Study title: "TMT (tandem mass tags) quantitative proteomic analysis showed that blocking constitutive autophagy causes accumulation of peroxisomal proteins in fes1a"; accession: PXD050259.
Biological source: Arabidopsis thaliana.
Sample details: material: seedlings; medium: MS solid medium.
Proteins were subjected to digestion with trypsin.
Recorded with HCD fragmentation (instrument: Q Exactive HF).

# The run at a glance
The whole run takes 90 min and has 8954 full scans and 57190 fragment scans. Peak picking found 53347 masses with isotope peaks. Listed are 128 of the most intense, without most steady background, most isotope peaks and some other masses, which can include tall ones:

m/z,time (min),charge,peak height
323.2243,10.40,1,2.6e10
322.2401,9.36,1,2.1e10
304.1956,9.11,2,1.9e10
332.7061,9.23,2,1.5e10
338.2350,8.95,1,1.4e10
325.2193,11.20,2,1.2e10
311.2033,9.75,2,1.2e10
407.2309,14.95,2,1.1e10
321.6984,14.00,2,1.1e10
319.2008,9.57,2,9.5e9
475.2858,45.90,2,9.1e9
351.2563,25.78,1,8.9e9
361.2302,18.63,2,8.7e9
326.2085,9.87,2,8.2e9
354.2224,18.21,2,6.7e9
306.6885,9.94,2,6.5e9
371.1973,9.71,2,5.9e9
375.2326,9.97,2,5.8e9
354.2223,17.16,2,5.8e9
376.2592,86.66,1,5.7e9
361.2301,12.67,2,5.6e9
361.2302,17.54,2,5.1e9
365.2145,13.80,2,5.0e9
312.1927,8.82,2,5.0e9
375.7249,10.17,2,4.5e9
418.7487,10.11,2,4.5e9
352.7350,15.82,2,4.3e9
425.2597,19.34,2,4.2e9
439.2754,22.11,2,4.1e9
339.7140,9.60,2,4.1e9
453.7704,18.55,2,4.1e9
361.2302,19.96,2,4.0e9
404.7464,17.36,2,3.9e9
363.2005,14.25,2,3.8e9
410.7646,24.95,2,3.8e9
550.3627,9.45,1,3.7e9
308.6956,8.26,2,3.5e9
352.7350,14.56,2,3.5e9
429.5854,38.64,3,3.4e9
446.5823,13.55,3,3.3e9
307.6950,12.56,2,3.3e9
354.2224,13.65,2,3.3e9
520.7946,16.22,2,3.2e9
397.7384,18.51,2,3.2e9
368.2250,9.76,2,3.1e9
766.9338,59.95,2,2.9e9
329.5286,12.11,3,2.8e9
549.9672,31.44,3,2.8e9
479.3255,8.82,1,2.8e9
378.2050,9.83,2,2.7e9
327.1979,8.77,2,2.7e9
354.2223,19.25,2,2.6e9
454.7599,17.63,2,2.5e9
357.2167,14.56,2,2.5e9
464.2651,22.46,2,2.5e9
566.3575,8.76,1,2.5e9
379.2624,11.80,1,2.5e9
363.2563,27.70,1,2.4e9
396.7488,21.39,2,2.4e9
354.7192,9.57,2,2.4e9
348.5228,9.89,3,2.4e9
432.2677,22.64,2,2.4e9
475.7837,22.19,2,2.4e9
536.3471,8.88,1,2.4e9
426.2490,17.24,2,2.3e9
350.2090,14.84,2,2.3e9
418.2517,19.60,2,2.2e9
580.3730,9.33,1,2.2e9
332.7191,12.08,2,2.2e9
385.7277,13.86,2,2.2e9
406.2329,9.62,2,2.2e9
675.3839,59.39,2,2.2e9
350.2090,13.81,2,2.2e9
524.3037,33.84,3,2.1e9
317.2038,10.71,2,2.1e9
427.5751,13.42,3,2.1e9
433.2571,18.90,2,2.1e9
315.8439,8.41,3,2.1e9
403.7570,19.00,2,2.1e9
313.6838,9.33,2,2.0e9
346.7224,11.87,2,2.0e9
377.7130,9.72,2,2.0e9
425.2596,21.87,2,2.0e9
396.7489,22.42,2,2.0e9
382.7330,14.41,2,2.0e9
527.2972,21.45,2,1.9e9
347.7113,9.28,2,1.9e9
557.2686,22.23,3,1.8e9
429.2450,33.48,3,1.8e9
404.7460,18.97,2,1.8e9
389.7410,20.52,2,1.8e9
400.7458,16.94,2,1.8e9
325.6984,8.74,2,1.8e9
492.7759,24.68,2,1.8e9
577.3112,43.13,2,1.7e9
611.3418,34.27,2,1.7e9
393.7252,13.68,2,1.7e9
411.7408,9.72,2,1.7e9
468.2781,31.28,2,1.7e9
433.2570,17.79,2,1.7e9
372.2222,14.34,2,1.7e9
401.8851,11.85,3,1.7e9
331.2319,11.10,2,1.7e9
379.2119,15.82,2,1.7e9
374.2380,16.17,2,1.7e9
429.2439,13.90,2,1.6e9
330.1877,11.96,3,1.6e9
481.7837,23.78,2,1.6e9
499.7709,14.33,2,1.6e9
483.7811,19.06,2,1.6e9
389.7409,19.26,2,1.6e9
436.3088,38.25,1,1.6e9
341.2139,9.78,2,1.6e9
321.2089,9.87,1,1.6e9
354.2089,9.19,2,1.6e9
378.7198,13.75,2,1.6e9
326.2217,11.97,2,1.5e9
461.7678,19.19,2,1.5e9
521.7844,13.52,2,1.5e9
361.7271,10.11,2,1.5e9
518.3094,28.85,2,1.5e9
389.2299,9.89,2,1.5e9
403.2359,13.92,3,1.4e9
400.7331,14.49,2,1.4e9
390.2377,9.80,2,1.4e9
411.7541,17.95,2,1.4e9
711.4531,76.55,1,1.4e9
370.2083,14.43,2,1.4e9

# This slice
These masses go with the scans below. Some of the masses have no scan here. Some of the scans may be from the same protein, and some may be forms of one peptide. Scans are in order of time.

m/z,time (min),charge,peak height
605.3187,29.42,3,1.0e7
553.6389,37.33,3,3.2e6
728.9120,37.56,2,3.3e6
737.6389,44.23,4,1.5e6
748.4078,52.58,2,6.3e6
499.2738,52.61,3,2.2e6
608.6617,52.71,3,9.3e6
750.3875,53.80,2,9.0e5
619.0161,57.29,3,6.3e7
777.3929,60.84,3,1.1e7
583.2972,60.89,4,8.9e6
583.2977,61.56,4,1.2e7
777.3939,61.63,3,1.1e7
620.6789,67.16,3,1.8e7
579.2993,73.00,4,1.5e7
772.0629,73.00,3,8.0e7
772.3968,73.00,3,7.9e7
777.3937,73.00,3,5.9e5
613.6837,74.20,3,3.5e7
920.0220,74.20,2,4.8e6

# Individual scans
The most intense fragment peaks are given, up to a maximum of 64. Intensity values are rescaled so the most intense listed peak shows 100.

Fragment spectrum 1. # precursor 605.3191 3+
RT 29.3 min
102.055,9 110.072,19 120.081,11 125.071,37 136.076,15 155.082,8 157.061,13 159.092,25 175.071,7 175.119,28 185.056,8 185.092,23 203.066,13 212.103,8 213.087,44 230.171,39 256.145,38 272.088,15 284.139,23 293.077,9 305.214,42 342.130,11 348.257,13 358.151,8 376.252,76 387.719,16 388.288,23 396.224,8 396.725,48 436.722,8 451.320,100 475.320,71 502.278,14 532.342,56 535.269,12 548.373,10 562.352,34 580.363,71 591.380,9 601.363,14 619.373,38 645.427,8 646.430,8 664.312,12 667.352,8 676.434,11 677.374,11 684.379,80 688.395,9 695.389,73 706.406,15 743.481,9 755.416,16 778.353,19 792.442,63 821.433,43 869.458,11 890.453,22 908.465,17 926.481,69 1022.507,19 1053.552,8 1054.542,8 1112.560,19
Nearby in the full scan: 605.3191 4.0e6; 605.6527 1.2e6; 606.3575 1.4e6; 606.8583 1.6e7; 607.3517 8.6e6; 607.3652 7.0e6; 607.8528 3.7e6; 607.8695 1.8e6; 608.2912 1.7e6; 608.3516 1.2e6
Best hit: (+304.21)-AVGSSDSNPDEK(+304.21) (near certain, 99%)
Fragment matches: y1 at 451.320; b1 at 376.252; y3 at 695.389; b2 at 475.320; y2 at 580.363; y4 at 792.442; b3 at 532.342; y4²⁺ at 396.725; PD internal at 213.087; b6 at 821.433; intact tag at 305.214; b4 at 619.373; y2-H2O at 562.352; PD-CO internal at 185.092; b7-H2O at 890.453; b8 at 1022.507; b7 at 908.465; y4-H2O²⁺ at 387.719; b5 at 706.406; b4-H2O at 601.363; a1 at 348.257; SS-H2O internal at 157.061; SD internal at 203.066; y3-H2O at 677.374; PDE internal at 342.130; imm(E) at 102.055; b5-H2O at 688.395; a4 at 591.380; SD-H2O internal at 185.056; NP internal at 212.103; SS internal at 175.071

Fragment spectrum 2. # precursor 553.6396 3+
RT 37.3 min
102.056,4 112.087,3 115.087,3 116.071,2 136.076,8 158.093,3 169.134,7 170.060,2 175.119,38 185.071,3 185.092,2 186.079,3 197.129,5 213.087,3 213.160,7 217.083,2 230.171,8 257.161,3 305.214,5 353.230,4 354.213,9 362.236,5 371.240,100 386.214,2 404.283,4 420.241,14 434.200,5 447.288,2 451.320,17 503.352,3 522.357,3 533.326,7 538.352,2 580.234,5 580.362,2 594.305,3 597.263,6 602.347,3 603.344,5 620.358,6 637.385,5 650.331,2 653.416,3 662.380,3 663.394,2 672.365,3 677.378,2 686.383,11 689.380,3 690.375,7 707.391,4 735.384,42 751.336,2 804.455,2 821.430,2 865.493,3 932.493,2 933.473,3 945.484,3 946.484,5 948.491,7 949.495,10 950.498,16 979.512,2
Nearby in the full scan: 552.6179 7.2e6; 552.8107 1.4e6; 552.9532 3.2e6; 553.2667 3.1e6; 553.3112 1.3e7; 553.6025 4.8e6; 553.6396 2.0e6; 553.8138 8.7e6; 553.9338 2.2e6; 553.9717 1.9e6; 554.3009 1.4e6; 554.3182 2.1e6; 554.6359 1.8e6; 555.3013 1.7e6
Best hit: (+304.21)-DLSSNAEDAK(+304.21) via the M+1 peak (very likely, 90%)
Fragment matches: y1 at 451.320; b1 at 420.241; b2 at 533.326; b3 at 620.358; intact tag at 305.214; y3 at 637.385; b4 at 707.391; imm(E) at 102.056; y2 at 522.357; b3-H2O at 602.347; b4-H2O at 689.380; b5 at 821.430

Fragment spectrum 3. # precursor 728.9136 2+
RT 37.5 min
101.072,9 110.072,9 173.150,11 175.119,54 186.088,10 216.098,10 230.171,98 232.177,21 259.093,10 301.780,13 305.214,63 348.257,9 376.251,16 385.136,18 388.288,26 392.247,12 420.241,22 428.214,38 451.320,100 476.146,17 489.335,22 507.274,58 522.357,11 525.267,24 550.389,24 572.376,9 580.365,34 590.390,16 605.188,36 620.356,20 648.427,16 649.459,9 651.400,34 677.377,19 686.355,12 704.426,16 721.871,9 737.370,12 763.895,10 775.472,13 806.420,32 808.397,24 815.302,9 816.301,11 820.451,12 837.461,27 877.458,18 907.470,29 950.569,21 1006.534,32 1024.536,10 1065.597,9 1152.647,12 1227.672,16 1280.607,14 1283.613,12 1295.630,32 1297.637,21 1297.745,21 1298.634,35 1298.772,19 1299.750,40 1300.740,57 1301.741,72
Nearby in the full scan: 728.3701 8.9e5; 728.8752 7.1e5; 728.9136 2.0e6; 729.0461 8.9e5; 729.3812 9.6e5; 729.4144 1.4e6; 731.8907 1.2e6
Best hit: (+304.21)-SDLGEAEK(+304.21) (near certain, 99%)
Fragment matches: y1 at 451.320; intact tag at 305.214; b2 at 507.274; y2 at 580.365; y3 at 651.400; b5 at 806.420; y5 at 837.461; b3 at 620.356; b4 at 677.377; b6 at 877.458; b1 at 392.247

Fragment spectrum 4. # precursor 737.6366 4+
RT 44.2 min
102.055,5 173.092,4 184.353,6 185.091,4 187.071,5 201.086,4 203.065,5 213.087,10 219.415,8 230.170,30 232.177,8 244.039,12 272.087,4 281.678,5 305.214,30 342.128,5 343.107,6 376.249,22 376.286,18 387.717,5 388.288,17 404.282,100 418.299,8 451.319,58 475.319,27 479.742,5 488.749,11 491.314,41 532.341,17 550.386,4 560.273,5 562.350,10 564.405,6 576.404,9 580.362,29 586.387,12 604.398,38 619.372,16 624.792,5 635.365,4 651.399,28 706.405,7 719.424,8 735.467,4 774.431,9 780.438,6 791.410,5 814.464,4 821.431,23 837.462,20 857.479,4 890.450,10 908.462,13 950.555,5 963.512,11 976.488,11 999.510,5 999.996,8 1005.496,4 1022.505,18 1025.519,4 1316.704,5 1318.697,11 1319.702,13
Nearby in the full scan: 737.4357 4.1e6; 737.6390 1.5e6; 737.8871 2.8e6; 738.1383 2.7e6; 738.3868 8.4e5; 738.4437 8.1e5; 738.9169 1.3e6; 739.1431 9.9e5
Compared with scan 1, the neutral mass is about 1133.58 Da heavier. Shared peaks include that scan's b3, b4, b5, b6, b7, b8, y1 and y2. Moved by the same mass, divided by the ion's charge: that scan's y4²⁺ to 963.512 (y12²⁺ here).
Best hit: (+304.21)-AVGSSDSNPDEK(+304.21)SDLGEAEK(+304.21) (near certain, 99%)
Fragment matches: y1 at 451.319; intact tag at 305.214; y2 at 580.362; y3 at 651.399; b2 at 475.319; b6 at 821.431; b1 at 376.249; y5 at 837.462; b8 at 1022.505; b3 at 532.341; b4 at 619.372; b7 at 908.462; PDEK(+304.21)SD internal at 976.488; y12²⁺ at 963.512; b7-H2O at 890.450; y2-H2O at 562.350; PDEK(+304.21) internal at 774.431; b5 at 706.405; y4 at 780.438; y6 at 950.555; y2-H2O²⁺ at 281.678; imm(E) at 102.055; PDE internal at 342.128; K(+304.21)SD internal at 635.365; y10²⁺ at 857.479

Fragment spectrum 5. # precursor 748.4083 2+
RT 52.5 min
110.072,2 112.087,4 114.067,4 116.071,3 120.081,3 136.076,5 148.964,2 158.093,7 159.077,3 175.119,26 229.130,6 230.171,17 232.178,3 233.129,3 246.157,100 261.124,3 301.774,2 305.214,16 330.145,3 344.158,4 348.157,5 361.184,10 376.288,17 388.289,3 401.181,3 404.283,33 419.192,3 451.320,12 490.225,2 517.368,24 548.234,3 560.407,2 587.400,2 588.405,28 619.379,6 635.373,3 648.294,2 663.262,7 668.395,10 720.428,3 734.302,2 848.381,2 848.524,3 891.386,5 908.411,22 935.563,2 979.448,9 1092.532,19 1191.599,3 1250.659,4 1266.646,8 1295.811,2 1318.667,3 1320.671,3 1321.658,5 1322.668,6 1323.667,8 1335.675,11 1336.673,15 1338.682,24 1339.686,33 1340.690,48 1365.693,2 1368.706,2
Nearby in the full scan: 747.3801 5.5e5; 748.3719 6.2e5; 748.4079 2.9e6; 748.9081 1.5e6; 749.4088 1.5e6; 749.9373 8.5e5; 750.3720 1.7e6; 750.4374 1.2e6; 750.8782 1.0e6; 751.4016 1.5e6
Best hit: (+304.21)-VLAPYSAEDAR (near certain, 99%)
Fragment matches: y2 at 246.157; b1 at 404.283; b3 at 588.405; y1 at 175.119; b2 at 517.368; y8 at 908.411; y10 at 1092.532; a1 at 376.288; intact tag at 305.214; y3 at 361.184; y9 at 979.448; y1-NH3 at 158.093; PYSAED internal at 663.262; y2-NH3 at 229.130; imm(Y) at 136.076; y8-NH3 at 891.386; PYS internal at 348.157; imm(R-NH3) at 112.087; y3-NH3 at 344.158; b9 at 1250.659; PYS-H2O internal at 330.145; PY-CO internal at 233.129; SA internal at 159.077; PYSAE internal at 548.234; PY internal at 261.124; b5 at 848.524; APYS internal at 419.192; y6 at 648.294; y4 at 490.225; a3 at 560.407

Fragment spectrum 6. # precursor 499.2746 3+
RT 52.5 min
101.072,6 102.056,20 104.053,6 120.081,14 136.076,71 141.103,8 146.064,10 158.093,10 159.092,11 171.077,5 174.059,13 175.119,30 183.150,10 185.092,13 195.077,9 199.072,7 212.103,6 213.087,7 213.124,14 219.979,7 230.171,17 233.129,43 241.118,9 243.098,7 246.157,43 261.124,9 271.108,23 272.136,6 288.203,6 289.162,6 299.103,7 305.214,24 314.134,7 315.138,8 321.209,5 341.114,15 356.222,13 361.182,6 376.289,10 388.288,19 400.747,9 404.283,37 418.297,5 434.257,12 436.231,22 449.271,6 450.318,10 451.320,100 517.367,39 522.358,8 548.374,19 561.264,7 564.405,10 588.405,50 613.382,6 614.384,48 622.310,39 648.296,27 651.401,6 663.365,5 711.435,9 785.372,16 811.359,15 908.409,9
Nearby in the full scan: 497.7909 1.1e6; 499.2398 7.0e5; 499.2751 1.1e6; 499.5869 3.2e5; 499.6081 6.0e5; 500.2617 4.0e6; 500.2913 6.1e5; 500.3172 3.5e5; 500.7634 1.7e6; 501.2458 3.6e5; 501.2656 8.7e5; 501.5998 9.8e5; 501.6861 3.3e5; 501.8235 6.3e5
Same neutral mass as scan 5, in a different charge state and at about the same time. Recurring here: scan 5's b1, b2, b3, y1, y2, y3, y6 and y8.
Best hit: (+304.21)-VLAPYSAEDAR (near certain, 99%)
Fragment matches: imm(Y) at 136.076; b3 at 588.405; y2 at 246.157; b2 at 517.367; b1 at 404.283; y1 at 175.119; y6 at 648.296; intact tag at 305.214; imm(E) at 102.056; y7 at 811.359; a1 at 376.289; y1-NH3 at 158.093; y8 at 908.409; y5 at 561.264; y3 at 361.182

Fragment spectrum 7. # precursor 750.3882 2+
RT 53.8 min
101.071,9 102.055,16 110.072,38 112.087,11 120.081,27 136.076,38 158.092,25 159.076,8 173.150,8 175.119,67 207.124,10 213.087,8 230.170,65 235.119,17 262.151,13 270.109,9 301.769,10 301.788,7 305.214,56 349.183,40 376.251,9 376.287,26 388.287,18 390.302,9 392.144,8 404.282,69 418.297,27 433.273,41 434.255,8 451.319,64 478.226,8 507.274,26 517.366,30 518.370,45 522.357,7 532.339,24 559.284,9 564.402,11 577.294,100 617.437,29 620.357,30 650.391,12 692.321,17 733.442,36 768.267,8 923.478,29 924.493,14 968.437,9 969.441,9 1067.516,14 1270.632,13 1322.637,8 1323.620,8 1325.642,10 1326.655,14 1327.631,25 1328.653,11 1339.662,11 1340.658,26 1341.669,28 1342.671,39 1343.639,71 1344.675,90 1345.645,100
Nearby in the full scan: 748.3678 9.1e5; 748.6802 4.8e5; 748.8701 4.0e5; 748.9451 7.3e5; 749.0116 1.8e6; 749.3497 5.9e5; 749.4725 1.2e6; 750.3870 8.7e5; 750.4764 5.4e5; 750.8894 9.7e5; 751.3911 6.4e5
Best hit: (+304.21)-QVFEDVESSR (near certain, 99%)
Fragment matches: y5 at 577.294; y1 at 175.119; intact tag at 305.214; b1 at 433.273; y3 at 349.183; b5 at 923.478; imm(F) at 120.081; y1-NH3 at 158.092; b2 at 532.339; y6 at 692.321; imm(E) at 102.055; b9+i at 1326.655; y2 at 262.151; imm(R-NH3) at 112.087; b9 at 1325.642; y8+i at 969.441; y5-H2O at 559.284; imm(Q) at 101.071; y8 at 968.437; y4 at 478.226; FED internal at 392.144

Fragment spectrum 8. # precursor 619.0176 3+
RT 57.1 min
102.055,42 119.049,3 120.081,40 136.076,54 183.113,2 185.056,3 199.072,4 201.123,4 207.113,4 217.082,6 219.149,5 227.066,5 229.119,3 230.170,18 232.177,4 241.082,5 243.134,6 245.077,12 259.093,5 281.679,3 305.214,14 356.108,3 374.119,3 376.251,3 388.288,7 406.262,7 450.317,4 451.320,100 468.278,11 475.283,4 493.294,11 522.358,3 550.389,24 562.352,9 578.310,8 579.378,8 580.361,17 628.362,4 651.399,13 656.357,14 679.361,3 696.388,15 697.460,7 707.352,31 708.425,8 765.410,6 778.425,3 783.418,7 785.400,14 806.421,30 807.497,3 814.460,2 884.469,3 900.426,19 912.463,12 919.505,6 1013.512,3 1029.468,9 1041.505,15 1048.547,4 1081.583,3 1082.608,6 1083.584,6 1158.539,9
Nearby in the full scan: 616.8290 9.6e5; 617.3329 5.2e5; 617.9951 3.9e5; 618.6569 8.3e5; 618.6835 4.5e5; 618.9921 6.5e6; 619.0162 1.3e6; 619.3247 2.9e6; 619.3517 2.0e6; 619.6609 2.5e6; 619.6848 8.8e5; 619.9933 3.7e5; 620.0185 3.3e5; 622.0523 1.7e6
Best hit: (+304.21)-ASDEVLEVEQK(+304.21) (near certain, 99%)
Fragment matches: y1 at 451.320; imm(E) at 102.055; b4 at 707.352; b5 at 806.421; intact tag at 305.214; y2-NH3 at 562.352; y2 at 579.378; y3 at 708.425; b3 at 578.310; b6 at 919.505; b7 at 1048.547; b1 at 376.251; y2-NH3²⁺ at 281.679; a5 at 778.425; a4 at 679.361; y4 at 807.497
Apparently also in the isolation window: (+304.21)-TSYEDEEFVK(+304.21) (3+), giving b2 at 493.294; y2 at 550.389; b3 at 656.357; y3 at 697.460; b4 at 785.400; b5 at 900.426; b6 at 1029.468

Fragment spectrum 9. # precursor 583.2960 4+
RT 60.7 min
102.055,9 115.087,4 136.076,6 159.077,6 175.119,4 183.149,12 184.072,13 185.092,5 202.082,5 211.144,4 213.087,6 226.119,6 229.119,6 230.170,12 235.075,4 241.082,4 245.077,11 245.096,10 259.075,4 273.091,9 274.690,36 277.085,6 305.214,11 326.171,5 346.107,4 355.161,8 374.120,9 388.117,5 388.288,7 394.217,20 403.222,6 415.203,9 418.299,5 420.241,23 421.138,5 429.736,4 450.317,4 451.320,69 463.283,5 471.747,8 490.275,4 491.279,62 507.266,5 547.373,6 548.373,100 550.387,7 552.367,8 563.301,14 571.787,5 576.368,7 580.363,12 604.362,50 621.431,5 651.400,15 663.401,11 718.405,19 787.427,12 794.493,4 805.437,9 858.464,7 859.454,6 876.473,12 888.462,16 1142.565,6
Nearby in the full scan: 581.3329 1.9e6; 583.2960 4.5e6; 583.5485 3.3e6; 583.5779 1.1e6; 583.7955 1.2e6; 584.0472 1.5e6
Best hit: (+304.21)-DALNSAIDEEM(+15.99)SADPK(+304.21) (near certain, 99%)
Fragment matches: y2 at 548.373; y1 at 451.320; b2 at 491.279; b3 at 604.362; y2²⁺ at 274.690; b1 at 420.241; b4 at 718.405; NS-H2O internal at 184.072; b6 at 876.473; b5-H2O at 787.427; y3 at 663.401; DE internal at 245.077; intact tag at 305.214; b5 at 805.437; DEE internal at 374.120; imm(E) at 102.055; b6-H2O at 858.464; a3 at 576.368; b6-NH3 at 859.454; SA internal at 159.077; ID internal at 229.119; EM(+15.99) internal at 277.085; DP internal at 213.087; NS internal at 202.082; DP-CO internal at 185.092; a2 at 463.283; M(+15.99)SAD internal at 421.138; EM(+15.99)-H2O internal at 259.075; M(+15.99)S internal at 235.075

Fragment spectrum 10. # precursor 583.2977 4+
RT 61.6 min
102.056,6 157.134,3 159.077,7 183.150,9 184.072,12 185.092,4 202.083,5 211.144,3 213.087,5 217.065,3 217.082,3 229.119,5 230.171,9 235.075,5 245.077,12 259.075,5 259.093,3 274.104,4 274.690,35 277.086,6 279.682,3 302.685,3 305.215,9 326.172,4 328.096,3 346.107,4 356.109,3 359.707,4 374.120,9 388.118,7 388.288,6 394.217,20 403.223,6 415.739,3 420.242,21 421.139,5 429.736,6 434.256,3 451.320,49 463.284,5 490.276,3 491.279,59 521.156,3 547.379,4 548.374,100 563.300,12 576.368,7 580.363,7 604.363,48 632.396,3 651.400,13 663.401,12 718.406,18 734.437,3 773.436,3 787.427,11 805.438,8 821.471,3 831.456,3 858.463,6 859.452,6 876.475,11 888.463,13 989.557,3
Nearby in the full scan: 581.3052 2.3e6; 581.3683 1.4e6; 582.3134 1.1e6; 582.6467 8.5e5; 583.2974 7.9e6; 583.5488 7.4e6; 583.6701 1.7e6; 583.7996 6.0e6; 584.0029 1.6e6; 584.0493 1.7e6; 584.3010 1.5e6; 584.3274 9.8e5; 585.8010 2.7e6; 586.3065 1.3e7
Same precursor as scan 9. Shared peaks include scan 9's b3, b4, b5, b6, y1, y2, y2²⁺ and y3.
Best hit: (+304.21)-DALNSAIDEEM(+15.99)SADPK(+304.21) (near certain, 99%)
Fragment matches: y2 at 548.374; b2 at 491.279; y1 at 451.320; b3 at 604.363; y2²⁺ at 274.690; b1 at 420.242; b4 at 718.406; NS-H2O internal at 184.072; DE internal at 245.077; y3 at 663.401; b6 at 876.475; b5-H2O at 787.427; intact tag at 305.215; DEE internal at 374.120; b5 at 805.438; a3 at 576.368; SA internal at 159.077; EM(+15.99) internal at 277.086; b6-NH3 at 859.452; b6-H2O at 858.463; imm(E) at 102.056; EM(+15.99)-H2O internal at 259.075; a2 at 463.284; ID internal at 229.119; NS internal at 202.083; M(+15.99)S internal at 235.075; M(+15.99)SAD internal at 421.139; DP internal at 213.087; DP-CO internal at 185.092; SAD internal at 274.104; DE-CO internal at 217.082; DEEM(+15.99) internal at 521.156; M(+15.99)S-H2O internal at 217.065; b7 at 989.557; DEE-H2O internal at 356.109; y5 at 821.471; EE internal at 259.093; y4 at 734.437

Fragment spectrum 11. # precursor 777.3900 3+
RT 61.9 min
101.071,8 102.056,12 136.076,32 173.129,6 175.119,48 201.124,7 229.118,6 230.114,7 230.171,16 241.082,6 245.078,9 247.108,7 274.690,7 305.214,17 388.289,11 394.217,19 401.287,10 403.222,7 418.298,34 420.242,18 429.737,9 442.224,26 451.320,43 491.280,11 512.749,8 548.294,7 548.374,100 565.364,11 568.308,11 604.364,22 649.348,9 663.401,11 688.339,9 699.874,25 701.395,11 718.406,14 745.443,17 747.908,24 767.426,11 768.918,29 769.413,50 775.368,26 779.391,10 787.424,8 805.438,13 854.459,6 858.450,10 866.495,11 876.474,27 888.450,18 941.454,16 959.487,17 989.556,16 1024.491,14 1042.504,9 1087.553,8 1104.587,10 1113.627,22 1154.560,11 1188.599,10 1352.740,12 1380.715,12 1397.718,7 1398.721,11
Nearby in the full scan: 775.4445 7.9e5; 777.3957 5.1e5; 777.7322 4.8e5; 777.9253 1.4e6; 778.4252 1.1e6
The same neutral mass as scan 9, in a different charge state. Recurring here: scan 9's b3, b4, b5, b6, y1, y2, y2²⁺ and y3.
Best hit: (+304.21)-DALNSAIDEEM(+15.99)SADPK(+304.21) (very likely, 90%)
Fragment matches: y2 at 548.374; y1 at 451.320; b6 at 876.474; b3 at 604.364; b1 at 420.242; intact tag at 305.214; b7 at 989.556; b4 at 718.406; b5 at 805.438; imm(E) at 102.056; y3 at 663.401; b2 at 491.280; b8 at 1104.587; b5-H2O at 787.424; b8-NH3 at 1087.553; y2²⁺ at 274.690
Apparently also in the isolation window: (+304.21)-NETEYTVTQAISAQEANR (3+), giving y1 at 175.119; b3 at 649.348; y6 at 688.339; y7 at 775.368; y8 at 888.450; b5 at 941.454; y9 at 959.487; b6 at 1042.504; y11 at 1188.599

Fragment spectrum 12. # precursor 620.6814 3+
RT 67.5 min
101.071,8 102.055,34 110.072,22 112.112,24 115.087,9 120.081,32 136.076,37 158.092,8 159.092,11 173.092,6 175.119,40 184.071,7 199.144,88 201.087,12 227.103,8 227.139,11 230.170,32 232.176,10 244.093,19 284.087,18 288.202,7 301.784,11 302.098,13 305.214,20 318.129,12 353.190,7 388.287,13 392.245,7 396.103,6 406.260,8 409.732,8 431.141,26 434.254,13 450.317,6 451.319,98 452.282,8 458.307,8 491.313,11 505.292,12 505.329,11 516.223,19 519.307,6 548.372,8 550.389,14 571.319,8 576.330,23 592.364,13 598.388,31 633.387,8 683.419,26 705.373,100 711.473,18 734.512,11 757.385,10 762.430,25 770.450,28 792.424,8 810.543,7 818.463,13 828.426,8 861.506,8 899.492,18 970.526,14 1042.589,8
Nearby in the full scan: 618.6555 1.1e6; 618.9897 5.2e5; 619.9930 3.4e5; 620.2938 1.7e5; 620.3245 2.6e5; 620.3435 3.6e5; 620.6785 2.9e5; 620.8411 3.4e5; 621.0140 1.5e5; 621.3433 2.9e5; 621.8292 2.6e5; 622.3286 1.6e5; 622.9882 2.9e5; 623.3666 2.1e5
Best hit: unidentified
A peptide near this m/z would explain some peaks: (+304.21)-EAAELAAESPQGILR (3+), giving y1 at 175.119; y2 at 288.202; y4 at 458.307; b2 at 505.292; b3 at 576.330; y6 at 683.419; b4 at 705.373; y7 at 770.450; b5 at 818.463; y8 at 899.492; y9 at 970.526

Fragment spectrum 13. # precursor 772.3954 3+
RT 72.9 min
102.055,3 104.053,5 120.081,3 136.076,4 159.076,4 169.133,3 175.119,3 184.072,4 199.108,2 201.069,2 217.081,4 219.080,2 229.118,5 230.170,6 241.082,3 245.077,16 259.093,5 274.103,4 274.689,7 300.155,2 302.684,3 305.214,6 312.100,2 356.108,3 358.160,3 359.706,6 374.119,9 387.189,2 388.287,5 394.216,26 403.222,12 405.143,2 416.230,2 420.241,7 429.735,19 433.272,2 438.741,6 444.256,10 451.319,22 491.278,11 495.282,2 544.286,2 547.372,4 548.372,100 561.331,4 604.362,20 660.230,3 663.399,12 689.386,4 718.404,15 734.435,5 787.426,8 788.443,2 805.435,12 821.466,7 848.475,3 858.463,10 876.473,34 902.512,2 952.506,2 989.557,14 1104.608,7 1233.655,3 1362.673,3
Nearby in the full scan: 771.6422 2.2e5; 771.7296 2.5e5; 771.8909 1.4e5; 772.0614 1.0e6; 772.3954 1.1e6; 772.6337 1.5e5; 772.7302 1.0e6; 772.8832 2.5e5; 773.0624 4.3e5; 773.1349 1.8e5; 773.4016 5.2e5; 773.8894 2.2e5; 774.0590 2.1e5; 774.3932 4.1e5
Best hit: (+304.21)-DALNSAIDEEMSADPK(+304.21) via the M+1 peak (near certain, 99%)
Fragment matches: y2 at 548.372; b6 at 876.473; y1 at 451.319; b3 at 604.362; DE internal at 245.077; b4 at 718.404; b7 at 989.557; b5 at 805.435; y3 at 663.399; b2 at 491.278; b6-H2O at 858.463; DEE internal at 374.119; b5-H2O at 787.426; b1 at 420.241; y2²⁺ at 274.689; y5 at 821.466; intact tag at 305.214; EE internal at 259.093; y4 at 734.435; imm(M) at 104.053; ID internal at 229.118; DE-CO internal at 217.081; SA internal at 159.076; SAD internal at 274.103; IDE internal at 358.160; imm(E) at 102.055; b10 at 1362.673; DEE-H2O internal at 356.108; EE-H2O internal at 241.082; a6 at 848.475; MS internal at 219.080; y6 at 952.506; SAID internal at 387.189; MS-H2O internal at 201.069; MSAD internal at 405.143; AID internal at 300.155

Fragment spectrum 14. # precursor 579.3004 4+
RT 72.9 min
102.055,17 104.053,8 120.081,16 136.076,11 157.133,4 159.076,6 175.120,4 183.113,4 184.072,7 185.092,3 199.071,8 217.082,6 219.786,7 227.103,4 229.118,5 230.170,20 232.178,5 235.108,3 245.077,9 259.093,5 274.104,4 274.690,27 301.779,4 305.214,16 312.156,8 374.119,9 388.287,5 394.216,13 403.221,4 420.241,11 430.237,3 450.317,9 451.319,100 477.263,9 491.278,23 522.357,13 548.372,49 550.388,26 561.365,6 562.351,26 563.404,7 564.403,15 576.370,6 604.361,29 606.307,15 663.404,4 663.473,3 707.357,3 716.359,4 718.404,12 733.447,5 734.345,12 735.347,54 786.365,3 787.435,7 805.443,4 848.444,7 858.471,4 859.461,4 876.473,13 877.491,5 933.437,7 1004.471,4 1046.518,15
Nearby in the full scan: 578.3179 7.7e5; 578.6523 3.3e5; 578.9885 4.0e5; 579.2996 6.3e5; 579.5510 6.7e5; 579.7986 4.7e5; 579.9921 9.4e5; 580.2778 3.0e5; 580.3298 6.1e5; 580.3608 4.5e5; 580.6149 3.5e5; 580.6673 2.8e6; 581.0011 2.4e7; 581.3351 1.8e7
Relative to scan 11, the neutral mass is about 15.98 Da lighter. The peaks in common include that scan's b3, b4, b5, b6, y1, y2, y2²⁺ and y3.
Best hit: (+304.21)-DALNSAIDEEMSADPK(+304.21) (near certain, 99%)
Fragment matches: y1 at 451.319; y2 at 548.372; b3 at 604.361; y2²⁺ at 274.690; b2 at 491.278; imm(E) at 102.055; intact tag at 305.214; b6 at 876.473; b4 at 718.404; b1 at 420.241; DEE internal at 374.119; imm(M) at 104.053; a3 at 576.370; b5 at 805.443; b6-H2O at 858.471; y3 at 663.404; SAD internal at 274.104

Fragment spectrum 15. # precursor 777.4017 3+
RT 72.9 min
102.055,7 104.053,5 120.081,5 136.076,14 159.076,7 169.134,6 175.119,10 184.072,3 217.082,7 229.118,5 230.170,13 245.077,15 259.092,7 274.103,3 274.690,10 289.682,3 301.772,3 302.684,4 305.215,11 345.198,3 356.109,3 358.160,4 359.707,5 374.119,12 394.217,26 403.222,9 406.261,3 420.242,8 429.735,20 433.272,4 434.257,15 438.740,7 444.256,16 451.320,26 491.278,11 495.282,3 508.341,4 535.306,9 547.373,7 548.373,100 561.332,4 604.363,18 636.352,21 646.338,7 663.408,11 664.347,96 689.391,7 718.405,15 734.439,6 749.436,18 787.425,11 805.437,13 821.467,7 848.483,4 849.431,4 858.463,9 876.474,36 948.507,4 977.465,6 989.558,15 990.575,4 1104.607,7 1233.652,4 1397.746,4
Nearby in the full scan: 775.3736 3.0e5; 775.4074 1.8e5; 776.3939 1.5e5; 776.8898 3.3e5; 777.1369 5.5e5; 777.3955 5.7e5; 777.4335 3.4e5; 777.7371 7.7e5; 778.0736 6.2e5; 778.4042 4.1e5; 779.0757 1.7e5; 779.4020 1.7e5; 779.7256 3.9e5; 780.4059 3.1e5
The same neutral mass as scan 10, at another charge, but 11 min later. Shared peaks include that scan's b5, b6, b7, y1, y2, y2²⁺, y4 and y5.
Best hit: (+304.21)-DALNSAIDEEM(+15.99)SADPK(+304.21) (very likely, 90%)
Fragment matches: y2 at 548.373; b6 at 876.474; y1 at 451.320; b3 at 604.363; b4 at 718.405; b7 at 989.558; DE internal at 245.077; b5 at 805.437; DEE internal at 374.119; b5-H2O at 787.425; b2 at 491.278; intact tag at 305.215; y2²⁺ at 274.690; b6-H2O at 858.463; b1 at 420.242; imm(E) at 102.055; SA internal at 159.076; y5 at 821.467; DE-CO internal at 217.082; EE internal at 259.092; y4 at 734.439; imm(M) at 104.053; ID internal at 229.118; IDE internal at 358.160; a6 at 848.483; SAD internal at 274.103; DEE-H2O internal at 356.109

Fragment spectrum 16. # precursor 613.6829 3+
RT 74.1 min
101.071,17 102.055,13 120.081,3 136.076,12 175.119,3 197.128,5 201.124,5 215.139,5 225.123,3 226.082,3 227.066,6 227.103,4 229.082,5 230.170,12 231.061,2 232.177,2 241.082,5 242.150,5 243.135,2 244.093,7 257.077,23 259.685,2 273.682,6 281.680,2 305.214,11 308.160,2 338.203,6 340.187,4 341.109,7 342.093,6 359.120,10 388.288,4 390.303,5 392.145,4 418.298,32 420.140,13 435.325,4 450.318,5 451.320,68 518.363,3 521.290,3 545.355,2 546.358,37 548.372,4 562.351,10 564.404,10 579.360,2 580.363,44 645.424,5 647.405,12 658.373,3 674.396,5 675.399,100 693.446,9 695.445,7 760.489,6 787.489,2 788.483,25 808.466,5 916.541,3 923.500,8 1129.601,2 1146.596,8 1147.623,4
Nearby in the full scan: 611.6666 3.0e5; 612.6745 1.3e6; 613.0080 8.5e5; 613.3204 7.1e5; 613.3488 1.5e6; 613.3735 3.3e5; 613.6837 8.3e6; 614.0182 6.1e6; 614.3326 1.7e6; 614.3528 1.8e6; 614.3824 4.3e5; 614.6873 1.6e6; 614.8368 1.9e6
Best hit: (+304.21)-LQEIQDDLEK(+304.21) (near certain, 99%)
Fragment matches: b3 at 675.399; y1 at 451.320; y2 at 580.363; b2 at 546.358; b1 at 418.298; b4 at 788.483; imm(Q) at 101.071; imm(E) at 102.055; a3 at 647.405; intact tag at 305.214; QDD internal at 359.120; y2-H2O at 562.351; y3 at 693.446; y5 at 923.500; b7 at 1146.596; QD internal at 244.093; a4 at 760.489; y4 at 808.466; a1 at 390.303; IQ internal at 242.150; EI-CO internal at 215.139; y7-NH3 at 1147.623; b3-NH3 at 658.373; EI-H2O internal at 225.123; a2 at 518.363; b5 at 916.541; EI internal at 243.135; DD internal at 231.061; y2-H2O²⁺ at 281.680

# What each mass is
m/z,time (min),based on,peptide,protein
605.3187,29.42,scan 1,(+304.21)-AVGSSDSNPDEK(+304.21),XPT
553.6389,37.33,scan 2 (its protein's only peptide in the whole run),(+304.21)-DLSSNAEDAK(+304.21) via the M+1 peak,BTAF1 (rests on one peptide)
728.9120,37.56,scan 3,(+304.21)-SDLGEAEK(+304.21),XPT
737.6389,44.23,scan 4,(+304.21)-AVGSSDSNPDEK(+304.21)SDLGEAEK(+304.21),XPT
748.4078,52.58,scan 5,(+304.21)-VLAPYSAEDAR,PDH2
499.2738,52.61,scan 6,(+304.21)-VLAPYSAEDAR,PDH2
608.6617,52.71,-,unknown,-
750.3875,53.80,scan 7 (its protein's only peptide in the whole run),(+304.21)-QVFEDVESSR,BTAF1 (rests on one peptide)
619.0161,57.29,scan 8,(+304.21)-ASDEVLEVEQK(+304.21),NRP1 (or a close relative)
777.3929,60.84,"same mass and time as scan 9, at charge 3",(+304.21)-DALNSAIDEEM(+15.99)SADPK(+304.21),PDH2
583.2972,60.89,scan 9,(+304.21)-DALNSAIDEEM(+15.99)SADPK(+304.21),PDH2
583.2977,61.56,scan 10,(+304.21)-DALNSAIDEEM(+15.99)SADPK(+304.21),PDH2
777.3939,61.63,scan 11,(+304.21)-DALNSAIDEEM(+15.99)SADPK(+304.21),PDH2
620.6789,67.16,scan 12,unknown,-
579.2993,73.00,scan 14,(+304.21)-DALNSAIDEEMSADPK(+304.21),PDH2
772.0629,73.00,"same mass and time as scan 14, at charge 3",(+304.21)-DALNSAIDEEMSADPK(+304.21),PDH2
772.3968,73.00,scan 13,(+304.21)-DALNSAIDEEMSADPK(+304.21) via the M+1 peak,PDH2
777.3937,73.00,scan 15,(+304.21)-DALNSAIDEEM(+15.99)SADPK(+304.21),PDH2
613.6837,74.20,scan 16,(+304.21)-LQEIQDDLEK(+304.21),NRP1 (or a close relative)
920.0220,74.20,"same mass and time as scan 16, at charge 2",(+304.21)-LQEIQDDLEK(+304.21),NRP1 (or a close relative)

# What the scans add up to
- Scans 1, 3 and 4: 3 peptides of Xylulose 5-phosphate/phosphate translocator, chloroplastic (XPT, Q9LF61). These scans cover residues 83-102 of its 417 residues.
- Scans 2 and 7: 2 peptides of TATA-binding protein-associated factor BTAF1 (BTAF1, B5BT18). These scans cover residues 1055-1064 and 1418-1427 of its 2045 residues.
- Scans 5, 6, 9, 10, 11, 13, 14 and 15: 2 peptides of Pyruvate dehydrogenase E1 component subunit beta-1, mitochondrial (PDH2, Q38799). These scans cover residues 40-55 and 177-187 of its 363 residues.
- Scans 8 and 16: 2 peptides of NAP1-related protein 1 (NRP1, Q9CA59). These scans cover residues 34-43 and 48-58 of its 256 residues. Each could also come from a close relative.